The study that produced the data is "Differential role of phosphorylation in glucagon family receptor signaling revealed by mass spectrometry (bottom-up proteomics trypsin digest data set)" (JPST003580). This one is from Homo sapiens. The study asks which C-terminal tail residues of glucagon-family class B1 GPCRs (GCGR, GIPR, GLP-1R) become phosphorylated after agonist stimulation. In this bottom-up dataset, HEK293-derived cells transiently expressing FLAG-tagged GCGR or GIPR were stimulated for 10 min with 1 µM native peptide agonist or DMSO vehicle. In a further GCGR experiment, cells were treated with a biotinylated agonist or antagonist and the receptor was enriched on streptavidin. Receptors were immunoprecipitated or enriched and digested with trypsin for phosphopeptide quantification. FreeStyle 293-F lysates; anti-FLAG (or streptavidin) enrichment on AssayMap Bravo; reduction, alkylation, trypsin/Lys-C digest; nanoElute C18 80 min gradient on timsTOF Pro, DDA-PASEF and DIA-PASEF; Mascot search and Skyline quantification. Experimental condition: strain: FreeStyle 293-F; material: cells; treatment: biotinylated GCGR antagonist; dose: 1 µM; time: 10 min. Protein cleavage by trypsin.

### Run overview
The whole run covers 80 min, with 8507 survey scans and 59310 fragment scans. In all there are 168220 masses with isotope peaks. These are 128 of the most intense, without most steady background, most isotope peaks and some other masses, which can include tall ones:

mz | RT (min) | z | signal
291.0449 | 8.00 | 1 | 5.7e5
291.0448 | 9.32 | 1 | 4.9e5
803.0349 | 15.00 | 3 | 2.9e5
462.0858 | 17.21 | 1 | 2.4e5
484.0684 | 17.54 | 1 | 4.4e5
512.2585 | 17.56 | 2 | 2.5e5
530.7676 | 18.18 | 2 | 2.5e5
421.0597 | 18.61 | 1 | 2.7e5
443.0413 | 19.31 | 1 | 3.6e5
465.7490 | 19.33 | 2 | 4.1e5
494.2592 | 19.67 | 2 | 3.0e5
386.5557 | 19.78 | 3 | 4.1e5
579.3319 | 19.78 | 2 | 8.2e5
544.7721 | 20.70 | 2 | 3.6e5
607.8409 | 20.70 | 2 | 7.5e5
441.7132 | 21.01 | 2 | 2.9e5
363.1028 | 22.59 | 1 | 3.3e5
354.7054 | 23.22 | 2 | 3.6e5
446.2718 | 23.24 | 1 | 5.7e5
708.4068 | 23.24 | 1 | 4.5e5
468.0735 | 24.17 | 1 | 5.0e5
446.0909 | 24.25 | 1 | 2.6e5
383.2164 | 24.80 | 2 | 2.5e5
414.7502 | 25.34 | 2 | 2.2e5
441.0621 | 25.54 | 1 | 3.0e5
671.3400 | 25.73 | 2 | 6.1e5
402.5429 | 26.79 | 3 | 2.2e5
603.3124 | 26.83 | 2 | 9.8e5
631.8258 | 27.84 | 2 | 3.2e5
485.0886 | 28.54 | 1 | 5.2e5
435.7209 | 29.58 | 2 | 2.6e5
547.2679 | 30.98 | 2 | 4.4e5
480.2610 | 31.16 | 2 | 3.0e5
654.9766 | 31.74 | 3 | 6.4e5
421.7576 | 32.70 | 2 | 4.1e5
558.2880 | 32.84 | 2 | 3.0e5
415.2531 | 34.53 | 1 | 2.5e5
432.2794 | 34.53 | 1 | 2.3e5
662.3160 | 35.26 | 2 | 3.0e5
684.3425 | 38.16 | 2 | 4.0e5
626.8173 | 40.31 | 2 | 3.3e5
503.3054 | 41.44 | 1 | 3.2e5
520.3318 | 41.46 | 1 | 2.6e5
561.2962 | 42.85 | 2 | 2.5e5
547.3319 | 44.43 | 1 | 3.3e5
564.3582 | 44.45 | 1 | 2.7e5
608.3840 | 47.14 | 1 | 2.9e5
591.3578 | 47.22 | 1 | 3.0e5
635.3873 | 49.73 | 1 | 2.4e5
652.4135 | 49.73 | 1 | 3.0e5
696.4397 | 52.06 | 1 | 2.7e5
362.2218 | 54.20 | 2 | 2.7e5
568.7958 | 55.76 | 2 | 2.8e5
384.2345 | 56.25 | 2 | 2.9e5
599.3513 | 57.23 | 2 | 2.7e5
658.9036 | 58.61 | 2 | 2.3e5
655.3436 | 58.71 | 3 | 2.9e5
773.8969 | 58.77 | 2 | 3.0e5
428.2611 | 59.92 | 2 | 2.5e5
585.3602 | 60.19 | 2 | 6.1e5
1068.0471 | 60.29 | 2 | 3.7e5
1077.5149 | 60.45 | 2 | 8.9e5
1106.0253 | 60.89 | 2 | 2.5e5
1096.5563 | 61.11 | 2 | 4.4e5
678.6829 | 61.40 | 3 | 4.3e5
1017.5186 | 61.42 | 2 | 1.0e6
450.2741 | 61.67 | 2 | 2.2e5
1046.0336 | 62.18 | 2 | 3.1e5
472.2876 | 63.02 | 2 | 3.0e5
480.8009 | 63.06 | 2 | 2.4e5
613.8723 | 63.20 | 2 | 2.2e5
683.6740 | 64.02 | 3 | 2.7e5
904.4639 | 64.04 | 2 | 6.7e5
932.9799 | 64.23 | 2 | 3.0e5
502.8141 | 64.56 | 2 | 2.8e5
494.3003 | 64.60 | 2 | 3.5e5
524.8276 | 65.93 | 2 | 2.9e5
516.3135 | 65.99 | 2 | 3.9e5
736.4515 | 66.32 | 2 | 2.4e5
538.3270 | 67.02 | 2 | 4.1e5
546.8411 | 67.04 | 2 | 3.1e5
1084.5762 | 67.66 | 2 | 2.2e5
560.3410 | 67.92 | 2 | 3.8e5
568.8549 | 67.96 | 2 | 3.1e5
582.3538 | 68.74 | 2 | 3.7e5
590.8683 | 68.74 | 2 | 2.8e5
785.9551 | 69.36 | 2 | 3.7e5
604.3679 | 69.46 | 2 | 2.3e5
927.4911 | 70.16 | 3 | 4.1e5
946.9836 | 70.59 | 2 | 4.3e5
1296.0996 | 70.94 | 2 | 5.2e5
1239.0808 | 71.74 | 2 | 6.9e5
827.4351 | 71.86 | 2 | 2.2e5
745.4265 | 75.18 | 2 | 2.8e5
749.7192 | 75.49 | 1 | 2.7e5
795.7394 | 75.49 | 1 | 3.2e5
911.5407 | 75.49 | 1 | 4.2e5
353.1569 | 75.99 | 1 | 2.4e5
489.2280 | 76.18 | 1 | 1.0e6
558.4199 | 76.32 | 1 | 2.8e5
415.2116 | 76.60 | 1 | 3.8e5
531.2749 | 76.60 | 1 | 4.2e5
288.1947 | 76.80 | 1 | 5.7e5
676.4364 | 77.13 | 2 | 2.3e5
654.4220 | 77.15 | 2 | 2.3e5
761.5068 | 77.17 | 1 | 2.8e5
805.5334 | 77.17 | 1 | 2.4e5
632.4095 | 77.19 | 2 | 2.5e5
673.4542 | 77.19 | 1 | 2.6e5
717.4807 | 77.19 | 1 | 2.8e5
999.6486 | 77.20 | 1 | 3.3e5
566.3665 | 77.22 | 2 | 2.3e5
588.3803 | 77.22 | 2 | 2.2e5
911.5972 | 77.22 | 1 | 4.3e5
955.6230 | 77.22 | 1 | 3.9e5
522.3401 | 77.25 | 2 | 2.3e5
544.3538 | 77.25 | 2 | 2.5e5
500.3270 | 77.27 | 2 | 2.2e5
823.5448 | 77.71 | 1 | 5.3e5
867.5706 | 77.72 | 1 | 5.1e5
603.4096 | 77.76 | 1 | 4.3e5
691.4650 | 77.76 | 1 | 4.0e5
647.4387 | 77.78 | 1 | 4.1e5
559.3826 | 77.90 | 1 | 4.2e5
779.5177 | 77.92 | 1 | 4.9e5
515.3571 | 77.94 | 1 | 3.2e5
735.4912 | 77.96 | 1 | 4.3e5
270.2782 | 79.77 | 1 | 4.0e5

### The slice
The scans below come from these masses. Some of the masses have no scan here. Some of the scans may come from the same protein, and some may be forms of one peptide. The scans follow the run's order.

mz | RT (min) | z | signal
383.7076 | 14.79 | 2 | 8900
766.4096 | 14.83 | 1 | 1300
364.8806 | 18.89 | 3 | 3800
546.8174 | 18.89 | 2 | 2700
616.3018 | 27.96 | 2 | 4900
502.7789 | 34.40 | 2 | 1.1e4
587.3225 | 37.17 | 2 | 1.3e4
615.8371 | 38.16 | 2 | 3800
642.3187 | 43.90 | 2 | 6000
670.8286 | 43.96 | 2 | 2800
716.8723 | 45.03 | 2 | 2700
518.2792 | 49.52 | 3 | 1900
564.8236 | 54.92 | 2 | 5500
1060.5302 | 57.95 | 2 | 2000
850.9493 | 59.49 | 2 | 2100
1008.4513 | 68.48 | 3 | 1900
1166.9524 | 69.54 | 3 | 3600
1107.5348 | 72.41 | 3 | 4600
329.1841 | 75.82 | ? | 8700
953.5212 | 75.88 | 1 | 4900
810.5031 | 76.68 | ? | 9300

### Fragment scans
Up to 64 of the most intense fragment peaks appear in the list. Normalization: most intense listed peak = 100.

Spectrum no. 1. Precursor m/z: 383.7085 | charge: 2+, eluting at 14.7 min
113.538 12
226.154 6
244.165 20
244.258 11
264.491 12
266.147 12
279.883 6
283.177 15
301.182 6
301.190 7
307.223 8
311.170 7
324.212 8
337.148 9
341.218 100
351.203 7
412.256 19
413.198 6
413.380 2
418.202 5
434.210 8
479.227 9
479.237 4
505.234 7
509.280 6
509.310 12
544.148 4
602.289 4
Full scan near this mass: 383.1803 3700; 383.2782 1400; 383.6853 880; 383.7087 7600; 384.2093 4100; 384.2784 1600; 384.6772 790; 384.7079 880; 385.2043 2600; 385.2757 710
Best match: EQPPAPK
Probability correct: 0.95
Runners-up: nothing close
Annotation:
- 244.165: y2
- 412.256: y4
- 509.310: y5
- 226.154: y2-H2O
- 337.148: b3-H2O
- 434.210: b4-H2O
- 505.234: b5-H2O
- 602.289: b6-H2O
- 266.147: int(PPA)

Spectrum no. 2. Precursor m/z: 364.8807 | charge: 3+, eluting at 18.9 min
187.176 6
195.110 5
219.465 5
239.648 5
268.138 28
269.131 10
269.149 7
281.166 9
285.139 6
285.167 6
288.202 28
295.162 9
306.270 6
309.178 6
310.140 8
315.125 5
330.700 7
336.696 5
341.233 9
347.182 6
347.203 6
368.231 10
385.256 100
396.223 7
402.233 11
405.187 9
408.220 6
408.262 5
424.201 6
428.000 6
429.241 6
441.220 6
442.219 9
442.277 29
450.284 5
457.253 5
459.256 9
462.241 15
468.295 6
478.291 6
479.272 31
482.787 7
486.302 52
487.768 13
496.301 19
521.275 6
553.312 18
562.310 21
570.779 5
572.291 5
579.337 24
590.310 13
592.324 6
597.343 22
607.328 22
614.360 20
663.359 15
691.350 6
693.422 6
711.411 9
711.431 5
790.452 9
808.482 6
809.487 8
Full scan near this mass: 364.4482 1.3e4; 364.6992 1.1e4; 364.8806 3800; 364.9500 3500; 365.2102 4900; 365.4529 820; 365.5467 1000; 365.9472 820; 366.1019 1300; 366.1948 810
Best match: QRPPQTPLR
Probability correct: 0.99
Runners-up: nothing close
Annotation:
- 288.202: y2
- 385.256: y3
- 486.302: y4
- 614.360: y5
- 711.411: y6
- 482.787: y8++
- 285.167: b2
- 479.272: b4
- 607.328: b5
- 368.231: y3-NH3
- 468.295: y4-H2O
- 347.203: y6-H2O++
- 790.452: y7-H2O
- 396.223: y7-NH3++
- 268.138: b2-NH3
- 462.241: b4-NH3
- 295.162: b5-H2O++
- 691.350: b6-NH3
- 579.337: a5

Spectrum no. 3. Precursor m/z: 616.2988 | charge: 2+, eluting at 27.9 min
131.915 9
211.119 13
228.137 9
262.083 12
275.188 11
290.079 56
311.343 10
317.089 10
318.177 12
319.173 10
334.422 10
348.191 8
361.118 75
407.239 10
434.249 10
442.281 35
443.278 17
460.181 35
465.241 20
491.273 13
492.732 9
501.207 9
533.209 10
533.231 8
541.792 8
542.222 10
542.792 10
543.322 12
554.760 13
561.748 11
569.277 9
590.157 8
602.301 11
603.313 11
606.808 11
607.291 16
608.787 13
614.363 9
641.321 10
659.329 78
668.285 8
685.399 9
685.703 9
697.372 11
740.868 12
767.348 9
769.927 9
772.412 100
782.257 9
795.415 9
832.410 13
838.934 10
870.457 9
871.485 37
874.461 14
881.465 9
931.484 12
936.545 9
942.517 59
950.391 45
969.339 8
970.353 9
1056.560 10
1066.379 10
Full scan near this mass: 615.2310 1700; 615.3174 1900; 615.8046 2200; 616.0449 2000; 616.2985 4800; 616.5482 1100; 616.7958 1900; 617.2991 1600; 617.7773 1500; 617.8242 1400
Best match: C(+57.02)EAVIGHFNGK
Probability correct: 0.99
Runners-up: nothing close
Annotation:
- 318.177: y3
- 465.241: y4
- 602.301: y5
- 659.329: y6
- 772.412: y7
- 871.485: y8
- 942.517: y9
- 290.079: b2
- 361.118: b3
- 460.181: b4
- 767.348: b7
- 262.083: a2
- 607.291: precursor-H2O++
- 407.239: int(VIGH)

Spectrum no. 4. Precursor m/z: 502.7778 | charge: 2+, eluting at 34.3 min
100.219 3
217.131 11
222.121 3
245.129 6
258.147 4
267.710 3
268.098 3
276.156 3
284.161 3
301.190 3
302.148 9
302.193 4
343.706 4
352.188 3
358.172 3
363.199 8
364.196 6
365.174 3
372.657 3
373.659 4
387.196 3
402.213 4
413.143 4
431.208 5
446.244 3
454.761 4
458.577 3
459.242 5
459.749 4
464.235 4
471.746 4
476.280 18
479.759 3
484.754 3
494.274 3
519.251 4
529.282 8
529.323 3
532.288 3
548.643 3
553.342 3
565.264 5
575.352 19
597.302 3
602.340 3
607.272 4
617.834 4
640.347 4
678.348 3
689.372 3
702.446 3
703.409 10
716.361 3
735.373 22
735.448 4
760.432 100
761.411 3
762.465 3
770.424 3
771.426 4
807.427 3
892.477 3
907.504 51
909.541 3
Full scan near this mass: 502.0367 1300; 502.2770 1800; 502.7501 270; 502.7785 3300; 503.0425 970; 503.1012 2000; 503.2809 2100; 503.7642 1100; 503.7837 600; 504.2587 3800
Best match: PFGQVISTR
Probability correct: 0.99
Runners-up: nothing close
Annotation:
- 363.199: y3
- 476.280: y4
- 575.352: y5
- 703.409: y6
- 760.432: y7
- 907.504: y8
- 245.129: b2
- 302.148: b3
- 529.282: b5
- 217.131: a2

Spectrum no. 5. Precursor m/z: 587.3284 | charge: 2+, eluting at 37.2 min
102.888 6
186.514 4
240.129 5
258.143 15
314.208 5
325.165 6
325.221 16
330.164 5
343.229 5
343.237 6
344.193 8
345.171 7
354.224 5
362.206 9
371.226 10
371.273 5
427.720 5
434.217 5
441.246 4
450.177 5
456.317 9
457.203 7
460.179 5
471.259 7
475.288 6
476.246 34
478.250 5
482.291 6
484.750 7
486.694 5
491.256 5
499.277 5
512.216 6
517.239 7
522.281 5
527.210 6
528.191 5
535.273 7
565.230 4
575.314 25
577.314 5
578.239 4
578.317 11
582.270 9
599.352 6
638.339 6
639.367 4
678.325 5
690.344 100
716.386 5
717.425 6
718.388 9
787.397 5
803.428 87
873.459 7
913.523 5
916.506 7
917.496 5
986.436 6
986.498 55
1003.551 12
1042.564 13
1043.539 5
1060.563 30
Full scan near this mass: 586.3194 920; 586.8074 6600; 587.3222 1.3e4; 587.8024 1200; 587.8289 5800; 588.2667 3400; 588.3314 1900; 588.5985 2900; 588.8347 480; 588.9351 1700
Best match: IGSLIDVNQSK
Probability correct: 0.99
Runners-up: nothing close
Annotation:
- 362.206: y3
- 476.246: y4
- 575.314: y5
- 690.344: y6
- 803.428: y7
- 916.506: y8
- 1003.551: y9
- 1060.563: y10
- 258.143: b3
- 371.226: b4
- 599.352: b6
- 344.193: y3-H2O
- 345.171: y3-NH3
- 986.498: y9-NH3
- 1042.564: y10-H2O
- 1043.539: y10-NH3
- 522.281: y10-NH3++
- 578.317: precursor-H2O++
- 314.208: int(SLI)
- 457.203: int(DVNQ)

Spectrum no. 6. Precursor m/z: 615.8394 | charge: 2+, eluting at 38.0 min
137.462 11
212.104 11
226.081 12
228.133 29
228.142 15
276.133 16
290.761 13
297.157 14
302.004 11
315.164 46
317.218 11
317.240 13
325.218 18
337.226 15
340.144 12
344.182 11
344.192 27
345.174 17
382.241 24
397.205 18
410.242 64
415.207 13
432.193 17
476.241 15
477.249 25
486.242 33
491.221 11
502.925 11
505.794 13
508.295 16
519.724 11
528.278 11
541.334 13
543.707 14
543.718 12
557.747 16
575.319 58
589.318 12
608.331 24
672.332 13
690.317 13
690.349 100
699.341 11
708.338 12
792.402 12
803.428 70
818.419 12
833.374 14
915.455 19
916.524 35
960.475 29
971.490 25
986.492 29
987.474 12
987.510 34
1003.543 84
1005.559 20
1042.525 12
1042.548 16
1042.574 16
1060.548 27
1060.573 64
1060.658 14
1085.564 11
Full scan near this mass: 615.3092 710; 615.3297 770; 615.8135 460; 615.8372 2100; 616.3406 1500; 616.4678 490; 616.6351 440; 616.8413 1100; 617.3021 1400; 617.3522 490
Against scan 5, the neutral mass is about 57.02 Da heavier. Shared peaks include that scan's y4, y5, y6, y7, y8, y9 and y10. Moved by the same mass: that scan's b3 to 315.164.
Best match: (+57.02)-IGSLIDVNQSK
Probability correct: 0.90
Runners-up: nothing close
Annotation:
- 476.241: y4
- 575.319: y5
- 690.349: y6
- 803.428: y7
- 916.524: y8
- 1003.543: y9
- 1060.573: y10
- 228.133: b2
- 315.164: b3
- 541.334: b5
- 344.192: y3-H2O
- 345.174: y3-NH3
- 672.332: y6-H2O
- 1042.548: y10-H2O
- 297.157: b3-H2O
- 410.242: b4-H2O

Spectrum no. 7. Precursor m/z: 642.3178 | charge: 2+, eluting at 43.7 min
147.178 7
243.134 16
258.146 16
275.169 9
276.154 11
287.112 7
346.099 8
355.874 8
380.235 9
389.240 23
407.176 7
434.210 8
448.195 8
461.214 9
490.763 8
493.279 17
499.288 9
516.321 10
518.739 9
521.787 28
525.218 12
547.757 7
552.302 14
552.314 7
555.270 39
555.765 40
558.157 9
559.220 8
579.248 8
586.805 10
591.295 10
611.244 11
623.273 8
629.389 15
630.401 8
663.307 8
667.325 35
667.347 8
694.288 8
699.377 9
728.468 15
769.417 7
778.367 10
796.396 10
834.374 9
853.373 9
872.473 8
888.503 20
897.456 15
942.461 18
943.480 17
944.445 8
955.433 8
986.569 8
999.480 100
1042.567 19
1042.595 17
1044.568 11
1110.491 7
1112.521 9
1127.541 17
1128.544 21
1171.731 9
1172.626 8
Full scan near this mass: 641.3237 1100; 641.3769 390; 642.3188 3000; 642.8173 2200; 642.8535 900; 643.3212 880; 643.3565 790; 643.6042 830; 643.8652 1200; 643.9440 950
Best match: GVQGFQDYIEK
Probability correct: 0.99
Runners-up: nothing close
Annotation:
- 276.154: y2
- 389.240: y3
- 552.302: y4
- 667.325: y5
- 942.461: y7
- 999.480: y8
- 1127.541: y9
- 258.146: y2-H2O
- 778.367: y6-NH3
- 555.270: y9-H2O++
- 555.765: y9-NH3++
- 461.214: int(QGFQ)
- 1128.544: y9 isotope

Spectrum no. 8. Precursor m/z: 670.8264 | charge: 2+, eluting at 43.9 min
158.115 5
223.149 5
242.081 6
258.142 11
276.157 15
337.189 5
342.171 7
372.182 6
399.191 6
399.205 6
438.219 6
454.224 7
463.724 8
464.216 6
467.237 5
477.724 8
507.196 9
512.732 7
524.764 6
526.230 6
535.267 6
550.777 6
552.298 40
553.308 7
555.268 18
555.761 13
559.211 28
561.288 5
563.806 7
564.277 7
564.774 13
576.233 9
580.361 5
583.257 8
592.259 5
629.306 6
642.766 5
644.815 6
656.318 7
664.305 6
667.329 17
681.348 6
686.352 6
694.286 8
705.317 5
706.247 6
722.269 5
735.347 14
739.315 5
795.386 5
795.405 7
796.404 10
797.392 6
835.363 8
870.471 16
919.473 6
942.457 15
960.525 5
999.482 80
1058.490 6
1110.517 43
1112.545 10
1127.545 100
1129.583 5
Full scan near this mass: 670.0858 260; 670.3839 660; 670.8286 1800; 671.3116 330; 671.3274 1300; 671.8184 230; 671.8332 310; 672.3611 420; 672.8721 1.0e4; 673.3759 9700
Against scan 7, this peptide measures about 57.02 Da heavier. The peaks in common include scan 7's y2, y4, y5, y7, y8 and y9.
Best match: (+57.02)-GVQGFQDYIEK
Probability correct: 0.70
Runners-up: nothing close
Annotation:
- 276.157: y2
- 552.298: y4
- 667.329: y5
- 795.386: y6
- 942.457: y7
- 999.482: y8
- 1127.545: y9
- 564.277: y9++
- 342.171: b3
- 399.205: b4
- 258.142: y2-H2O
- 535.267: y4-NH3
- 1110.517: y9-NH3
- 555.268: y9-H2O++
- 555.761: y9-NH3++
- 656.318: b6-H2O

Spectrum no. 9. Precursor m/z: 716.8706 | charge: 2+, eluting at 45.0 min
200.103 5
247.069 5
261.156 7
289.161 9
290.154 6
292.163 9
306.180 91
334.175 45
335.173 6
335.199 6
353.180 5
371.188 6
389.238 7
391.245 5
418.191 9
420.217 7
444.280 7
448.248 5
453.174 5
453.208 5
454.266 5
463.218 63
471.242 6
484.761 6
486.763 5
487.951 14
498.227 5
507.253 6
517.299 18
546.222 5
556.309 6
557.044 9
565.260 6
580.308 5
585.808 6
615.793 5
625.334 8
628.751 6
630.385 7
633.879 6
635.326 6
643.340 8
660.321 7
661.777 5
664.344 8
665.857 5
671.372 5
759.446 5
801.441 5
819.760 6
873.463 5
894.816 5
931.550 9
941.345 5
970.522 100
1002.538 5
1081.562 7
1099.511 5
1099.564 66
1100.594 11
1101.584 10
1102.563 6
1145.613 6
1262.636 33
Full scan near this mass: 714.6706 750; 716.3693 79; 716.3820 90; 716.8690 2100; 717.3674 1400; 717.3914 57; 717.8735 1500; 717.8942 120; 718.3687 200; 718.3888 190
Best match: (+57.02)-LYEPDQLQELK
Probability correct: 0.70
Runners-up: nothing close
Annotation:
- 389.238: y3
- 517.299: y4
- 630.385: y5
- 873.463: y7
- 970.522: y8
- 1099.564: y9
- 1262.636: y10
- 334.175: b2
- 463.218: b3
- 1081.562: y9-H2O
- 306.180: a2

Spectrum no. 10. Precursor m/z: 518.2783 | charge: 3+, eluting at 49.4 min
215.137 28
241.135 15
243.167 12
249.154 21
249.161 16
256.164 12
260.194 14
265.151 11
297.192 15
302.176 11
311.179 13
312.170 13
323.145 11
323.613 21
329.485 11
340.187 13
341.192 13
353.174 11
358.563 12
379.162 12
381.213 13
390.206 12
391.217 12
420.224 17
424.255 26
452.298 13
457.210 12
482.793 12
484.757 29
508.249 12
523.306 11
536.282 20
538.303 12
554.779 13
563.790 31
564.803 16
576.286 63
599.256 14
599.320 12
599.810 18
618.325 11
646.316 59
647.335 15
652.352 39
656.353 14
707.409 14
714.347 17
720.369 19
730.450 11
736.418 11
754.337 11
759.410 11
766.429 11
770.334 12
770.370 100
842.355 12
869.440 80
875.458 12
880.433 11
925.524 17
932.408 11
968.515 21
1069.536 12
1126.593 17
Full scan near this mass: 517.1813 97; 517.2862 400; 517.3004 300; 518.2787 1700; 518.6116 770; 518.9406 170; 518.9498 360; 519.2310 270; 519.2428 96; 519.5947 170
Best match: LEIAGTVVGHWAGSR
Probability correct: 0.99
Runners-up: nothing close
Annotation:
- 390.206: y4
- 576.286: y5
- 770.370: y7
- 869.440: y8
- 968.515: y9
- 484.757: y9++
- 1069.536: y10
- 1126.593: y11
- 563.790: y11++
- 599.320: y12++
- 720.369: y14++
- 554.779: y11-H2O++
- 647.335: y13-NH3++
- 215.137: a2
- 256.164: int(VVG)

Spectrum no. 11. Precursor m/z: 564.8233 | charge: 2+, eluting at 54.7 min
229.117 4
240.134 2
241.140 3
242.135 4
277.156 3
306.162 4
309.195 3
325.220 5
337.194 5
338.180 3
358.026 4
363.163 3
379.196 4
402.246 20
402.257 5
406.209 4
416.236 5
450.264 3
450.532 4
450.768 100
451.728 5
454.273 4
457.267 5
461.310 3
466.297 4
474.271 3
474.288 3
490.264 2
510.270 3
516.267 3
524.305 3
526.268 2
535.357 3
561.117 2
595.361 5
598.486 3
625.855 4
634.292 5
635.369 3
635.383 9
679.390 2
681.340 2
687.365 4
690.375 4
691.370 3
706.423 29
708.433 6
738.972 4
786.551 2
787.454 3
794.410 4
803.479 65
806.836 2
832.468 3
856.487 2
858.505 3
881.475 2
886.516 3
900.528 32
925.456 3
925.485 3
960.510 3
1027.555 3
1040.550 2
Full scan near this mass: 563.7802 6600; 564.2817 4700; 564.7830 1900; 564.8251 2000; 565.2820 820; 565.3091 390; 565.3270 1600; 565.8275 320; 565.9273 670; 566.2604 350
Best match: DLPPAALLYR
Probability correct: 0.99
Runners-up: nothing close
Annotation:
- 338.180: y2
- 635.383: y5
- 706.423: y6
- 803.479: y7
- 402.246: y7++
- 900.528: y8
- 450.768: y8++
- 229.117: b2
- 240.134: int(PAA)
- 277.156: int(LY)

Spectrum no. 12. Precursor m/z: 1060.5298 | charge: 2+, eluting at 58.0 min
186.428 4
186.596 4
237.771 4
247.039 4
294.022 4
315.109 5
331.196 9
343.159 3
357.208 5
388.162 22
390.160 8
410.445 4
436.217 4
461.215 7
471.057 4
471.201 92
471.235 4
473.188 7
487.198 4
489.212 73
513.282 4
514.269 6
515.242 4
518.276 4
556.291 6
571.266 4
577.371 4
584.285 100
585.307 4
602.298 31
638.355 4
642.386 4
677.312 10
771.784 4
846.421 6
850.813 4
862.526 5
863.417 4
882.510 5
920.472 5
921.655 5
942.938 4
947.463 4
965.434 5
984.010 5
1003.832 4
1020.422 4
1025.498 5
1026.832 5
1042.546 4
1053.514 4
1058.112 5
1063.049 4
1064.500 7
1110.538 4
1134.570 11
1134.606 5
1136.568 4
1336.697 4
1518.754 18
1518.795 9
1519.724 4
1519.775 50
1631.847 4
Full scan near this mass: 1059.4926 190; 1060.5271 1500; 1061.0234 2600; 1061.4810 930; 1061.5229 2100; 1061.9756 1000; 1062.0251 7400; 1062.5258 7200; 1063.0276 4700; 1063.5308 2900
Best match: (+57.02)-VC(+57.02)ATLPSTVAVTSVC(+57.02)WSPK
Probability correct: 0.40
Runners-up: nothing close
Annotation:
- 331.196: y3
- 677.312: y5
- 863.417: y7
- 1134.570: y10
- 1518.754: y14
- 1631.847: y15
- 388.162: b3
- 489.212: b4
- 602.298: b5
- 471.201: b4-H2O
- 584.285: b5-H2O
- 461.215: a4

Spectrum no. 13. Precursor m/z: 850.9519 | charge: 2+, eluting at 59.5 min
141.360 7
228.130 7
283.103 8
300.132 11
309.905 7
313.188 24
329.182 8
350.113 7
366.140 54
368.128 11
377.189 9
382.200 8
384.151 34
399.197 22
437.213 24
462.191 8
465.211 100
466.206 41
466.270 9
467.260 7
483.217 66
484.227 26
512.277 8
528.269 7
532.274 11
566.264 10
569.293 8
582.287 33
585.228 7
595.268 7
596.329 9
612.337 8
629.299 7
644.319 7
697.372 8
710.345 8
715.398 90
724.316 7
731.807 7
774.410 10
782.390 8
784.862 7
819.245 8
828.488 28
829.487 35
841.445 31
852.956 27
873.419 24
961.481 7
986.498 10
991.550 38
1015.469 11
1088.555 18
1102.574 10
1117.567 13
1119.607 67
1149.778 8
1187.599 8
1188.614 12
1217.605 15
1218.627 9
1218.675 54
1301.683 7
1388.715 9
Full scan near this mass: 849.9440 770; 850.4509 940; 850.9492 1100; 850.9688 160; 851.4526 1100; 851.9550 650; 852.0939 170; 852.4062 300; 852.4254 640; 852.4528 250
Best match: (-17.03)-QNGTVVQYLPTLQEK
Probability correct: 0.99
Runners-up: nothing close
Annotation:
- 715.398: y6
- 828.488: y7
- 991.550: y8
- 1119.607: y9
- 1218.675: y10
- 283.103: b3
- 384.151: b4
- 483.217: b5
- 582.287: b6
- 710.345: b7
- 873.419: b8
- 986.498: b9
- 1102.574: y9-NH3
- 366.140: b4-H2O
- 465.211: b5-H2O
- 569.293: int(PTLQE)
Another precursor seems to contribute: QAIGIEVELNEIESR (2+, m/z 850.45): b3 313.188, b6 612.337, y9 1088.555, y10 1217.605

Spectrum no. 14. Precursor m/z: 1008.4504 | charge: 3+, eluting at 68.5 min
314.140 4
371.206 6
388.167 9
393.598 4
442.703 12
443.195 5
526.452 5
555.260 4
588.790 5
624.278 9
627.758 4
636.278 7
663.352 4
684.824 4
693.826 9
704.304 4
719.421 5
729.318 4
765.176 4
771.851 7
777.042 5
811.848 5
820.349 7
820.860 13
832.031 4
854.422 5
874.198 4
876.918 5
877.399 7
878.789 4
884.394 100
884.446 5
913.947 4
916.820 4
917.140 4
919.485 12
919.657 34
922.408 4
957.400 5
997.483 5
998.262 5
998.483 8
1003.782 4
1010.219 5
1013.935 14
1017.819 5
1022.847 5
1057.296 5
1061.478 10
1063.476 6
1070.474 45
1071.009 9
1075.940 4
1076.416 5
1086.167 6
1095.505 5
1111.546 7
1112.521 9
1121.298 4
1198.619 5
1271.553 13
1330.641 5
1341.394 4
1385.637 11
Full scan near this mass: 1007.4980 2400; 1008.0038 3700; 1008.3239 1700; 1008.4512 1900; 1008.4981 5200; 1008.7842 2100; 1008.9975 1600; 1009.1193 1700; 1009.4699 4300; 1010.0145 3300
Best match: ENGFHGLVAYDSDYALC(+57.02)NIPYYFSAH
Probability correct: 0.90
Runners-up: nothing close
Annotation:
- 314.140: y3
- 624.278: y5
- 884.394: y7
- 442.703: y7++
- 997.483: y8
- 1271.553: y10
- 636.278: y10++
- 854.422: b8
- 820.349: b15++
- 1013.935: b18++
- 1070.474: b19++
- 443.195: y4-H2O
- 627.758: y10-NH3++
- 811.848: b15-NH3++
- 1061.478: b19-H2O++
- 388.167: int(LC(+57.02)N)

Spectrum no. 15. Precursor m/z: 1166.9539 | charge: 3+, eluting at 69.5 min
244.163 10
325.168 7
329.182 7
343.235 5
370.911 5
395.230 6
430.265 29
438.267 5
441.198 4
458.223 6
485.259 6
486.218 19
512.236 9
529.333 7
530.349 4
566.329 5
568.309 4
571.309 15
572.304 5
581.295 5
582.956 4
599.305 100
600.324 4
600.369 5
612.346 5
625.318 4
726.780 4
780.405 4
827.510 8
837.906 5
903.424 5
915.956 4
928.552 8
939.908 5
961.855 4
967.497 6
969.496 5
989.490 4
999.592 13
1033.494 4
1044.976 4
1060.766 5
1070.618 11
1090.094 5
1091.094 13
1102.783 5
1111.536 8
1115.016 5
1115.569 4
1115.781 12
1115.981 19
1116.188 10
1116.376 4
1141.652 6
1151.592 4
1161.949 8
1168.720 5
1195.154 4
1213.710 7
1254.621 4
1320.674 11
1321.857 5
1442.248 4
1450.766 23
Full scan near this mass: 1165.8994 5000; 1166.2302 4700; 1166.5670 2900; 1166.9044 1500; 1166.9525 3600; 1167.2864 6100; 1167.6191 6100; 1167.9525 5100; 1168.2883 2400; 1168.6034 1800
Best match: GGEELLPPESTPIPANLSQNLEAAAATQVAVSVPK
Probability correct: 0.90
Runners-up: nothing close
Annotation:
- 244.163: y2
- 343.235: y3
- 430.265: y4
- 529.333: y5
- 600.369: y6
- 827.510: y8
- 928.552: y9
- 999.592: y10
- 1070.618: y11
- 1141.652: y12
- 1090.094: y22++
- 1195.154: y24++
- 1450.766: y29++
- 486.218: b5
- 599.305: b6
- 1320.674: b13
- 1442.248: y29-NH3++
- 581.295: b6-H2O
- 458.223: a5
- 571.309: a6
- 329.182: int(LSQ)
- 485.259: int(EELL)
- 512.236: int(PPEST)
- 625.318: int(PESTPI)

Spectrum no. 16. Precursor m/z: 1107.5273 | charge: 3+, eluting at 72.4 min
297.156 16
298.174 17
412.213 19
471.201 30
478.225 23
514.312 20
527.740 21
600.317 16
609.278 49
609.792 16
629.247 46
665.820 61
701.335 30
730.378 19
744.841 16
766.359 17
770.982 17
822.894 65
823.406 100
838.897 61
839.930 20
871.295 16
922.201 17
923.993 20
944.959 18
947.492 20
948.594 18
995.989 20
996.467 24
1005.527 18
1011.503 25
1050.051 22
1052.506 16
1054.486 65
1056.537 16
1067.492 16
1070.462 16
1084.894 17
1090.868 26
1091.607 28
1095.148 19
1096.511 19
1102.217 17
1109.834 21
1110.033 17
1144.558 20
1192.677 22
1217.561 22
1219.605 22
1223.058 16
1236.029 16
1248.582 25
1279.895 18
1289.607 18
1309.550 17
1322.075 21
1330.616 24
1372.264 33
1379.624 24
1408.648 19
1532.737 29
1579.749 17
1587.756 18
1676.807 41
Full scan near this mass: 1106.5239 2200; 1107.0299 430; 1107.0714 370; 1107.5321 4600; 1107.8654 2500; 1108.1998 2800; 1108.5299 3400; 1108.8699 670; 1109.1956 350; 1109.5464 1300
Best match: QQEQDPTNLYISNLPLSMDEQELENMLK
Probability correct: 0.90
Runners-up: nothing close
Annotation:
- 1248.582: y10
- 1379.624: y11
- 1579.749: y13
- 1676.807: y14
- 838.897: y14++
- 995.989: y17++
- 1052.506: y18++
- 1532.737: y26++
- 629.247: b5
- 1054.486: b9
- 1217.561: b10
- 1330.616: b11
- 730.378: y6-NH3
- 1289.607: y22-NH3++
- 1587.756: y27-H2O++

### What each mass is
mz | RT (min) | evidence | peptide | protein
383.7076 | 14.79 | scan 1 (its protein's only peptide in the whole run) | EQPPAPK | STK3 (rests on one peptide)
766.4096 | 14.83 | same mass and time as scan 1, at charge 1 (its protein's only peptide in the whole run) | EQPPAPK | STK3 (rests on one peptide)
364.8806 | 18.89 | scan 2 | QRPPQTPLR | FAM120A
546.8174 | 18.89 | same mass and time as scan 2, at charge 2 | QRPPQTPLR | FAM120A
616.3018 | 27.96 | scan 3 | C(+57.02)EAVIGHFNGK | RBMS1
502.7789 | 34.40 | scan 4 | PFGQVISTR | RBMS1 (or a close relative)
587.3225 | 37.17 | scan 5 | IGSLIDVNQSK | MAGOHB (or a close relative)
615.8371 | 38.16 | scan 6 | (+57.02)-IGSLIDVNQSK | MAGOHB (or a close relative)
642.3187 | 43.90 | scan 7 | GVQGFQDYIEK | FAM120A
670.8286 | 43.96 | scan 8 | (+57.02)-GVQGFQDYIEK (uncertain) | FAM120A, if the peptide is right
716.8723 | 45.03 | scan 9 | (+57.02)-LYEPDQLQELK (uncertain) | FAM120A, if the peptide is right
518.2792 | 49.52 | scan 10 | LEIAGTVVGHWAGSR | FAM120A
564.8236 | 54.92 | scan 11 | DLPPAALLYR | FAM120A
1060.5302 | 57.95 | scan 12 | (+57.02)-VC(+57.02)ATLPSTVAVTSVC(+57.02)WSPK (only a guess) | NUP214, if the peptide is right
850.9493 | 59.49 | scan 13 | (-17.03)-QNGTVVQYLPTLQEK | NUP214
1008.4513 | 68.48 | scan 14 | ENGFHGLVAYDSDYALC(+57.02)NIPYYFSAH | FAM120A
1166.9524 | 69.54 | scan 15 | GGEELLPPESTPIPANLSQNLEAAAATQVAVSVPK | EIF4G1
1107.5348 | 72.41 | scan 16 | QQEQDPTNLYISNLPLSMDEQELENMLK | RBMS1 (or a close relative)
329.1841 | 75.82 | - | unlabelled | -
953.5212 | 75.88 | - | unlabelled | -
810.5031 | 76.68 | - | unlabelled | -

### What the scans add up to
- Scans 2, 7, 10, 11 and 14: 5 peptides of Constitutive coactivator of PPAR-gamma-like protein 1 (FAM120A, Q9NZB2). These scans cover residues 2-12, 37-45, 176-201, 594-603 and 947-961 of its 1118 residues. Scans 8 and 9 may belong here too.
- Scans 3, 4 and 16: 3 peptides of RNA-binding motif, single-stranded-interacting protein 1 (RBMS1, P29558). These scans cover residues 135-171 and 194-204 of its 406 residues. 2 of the peptides could also come from a close relative.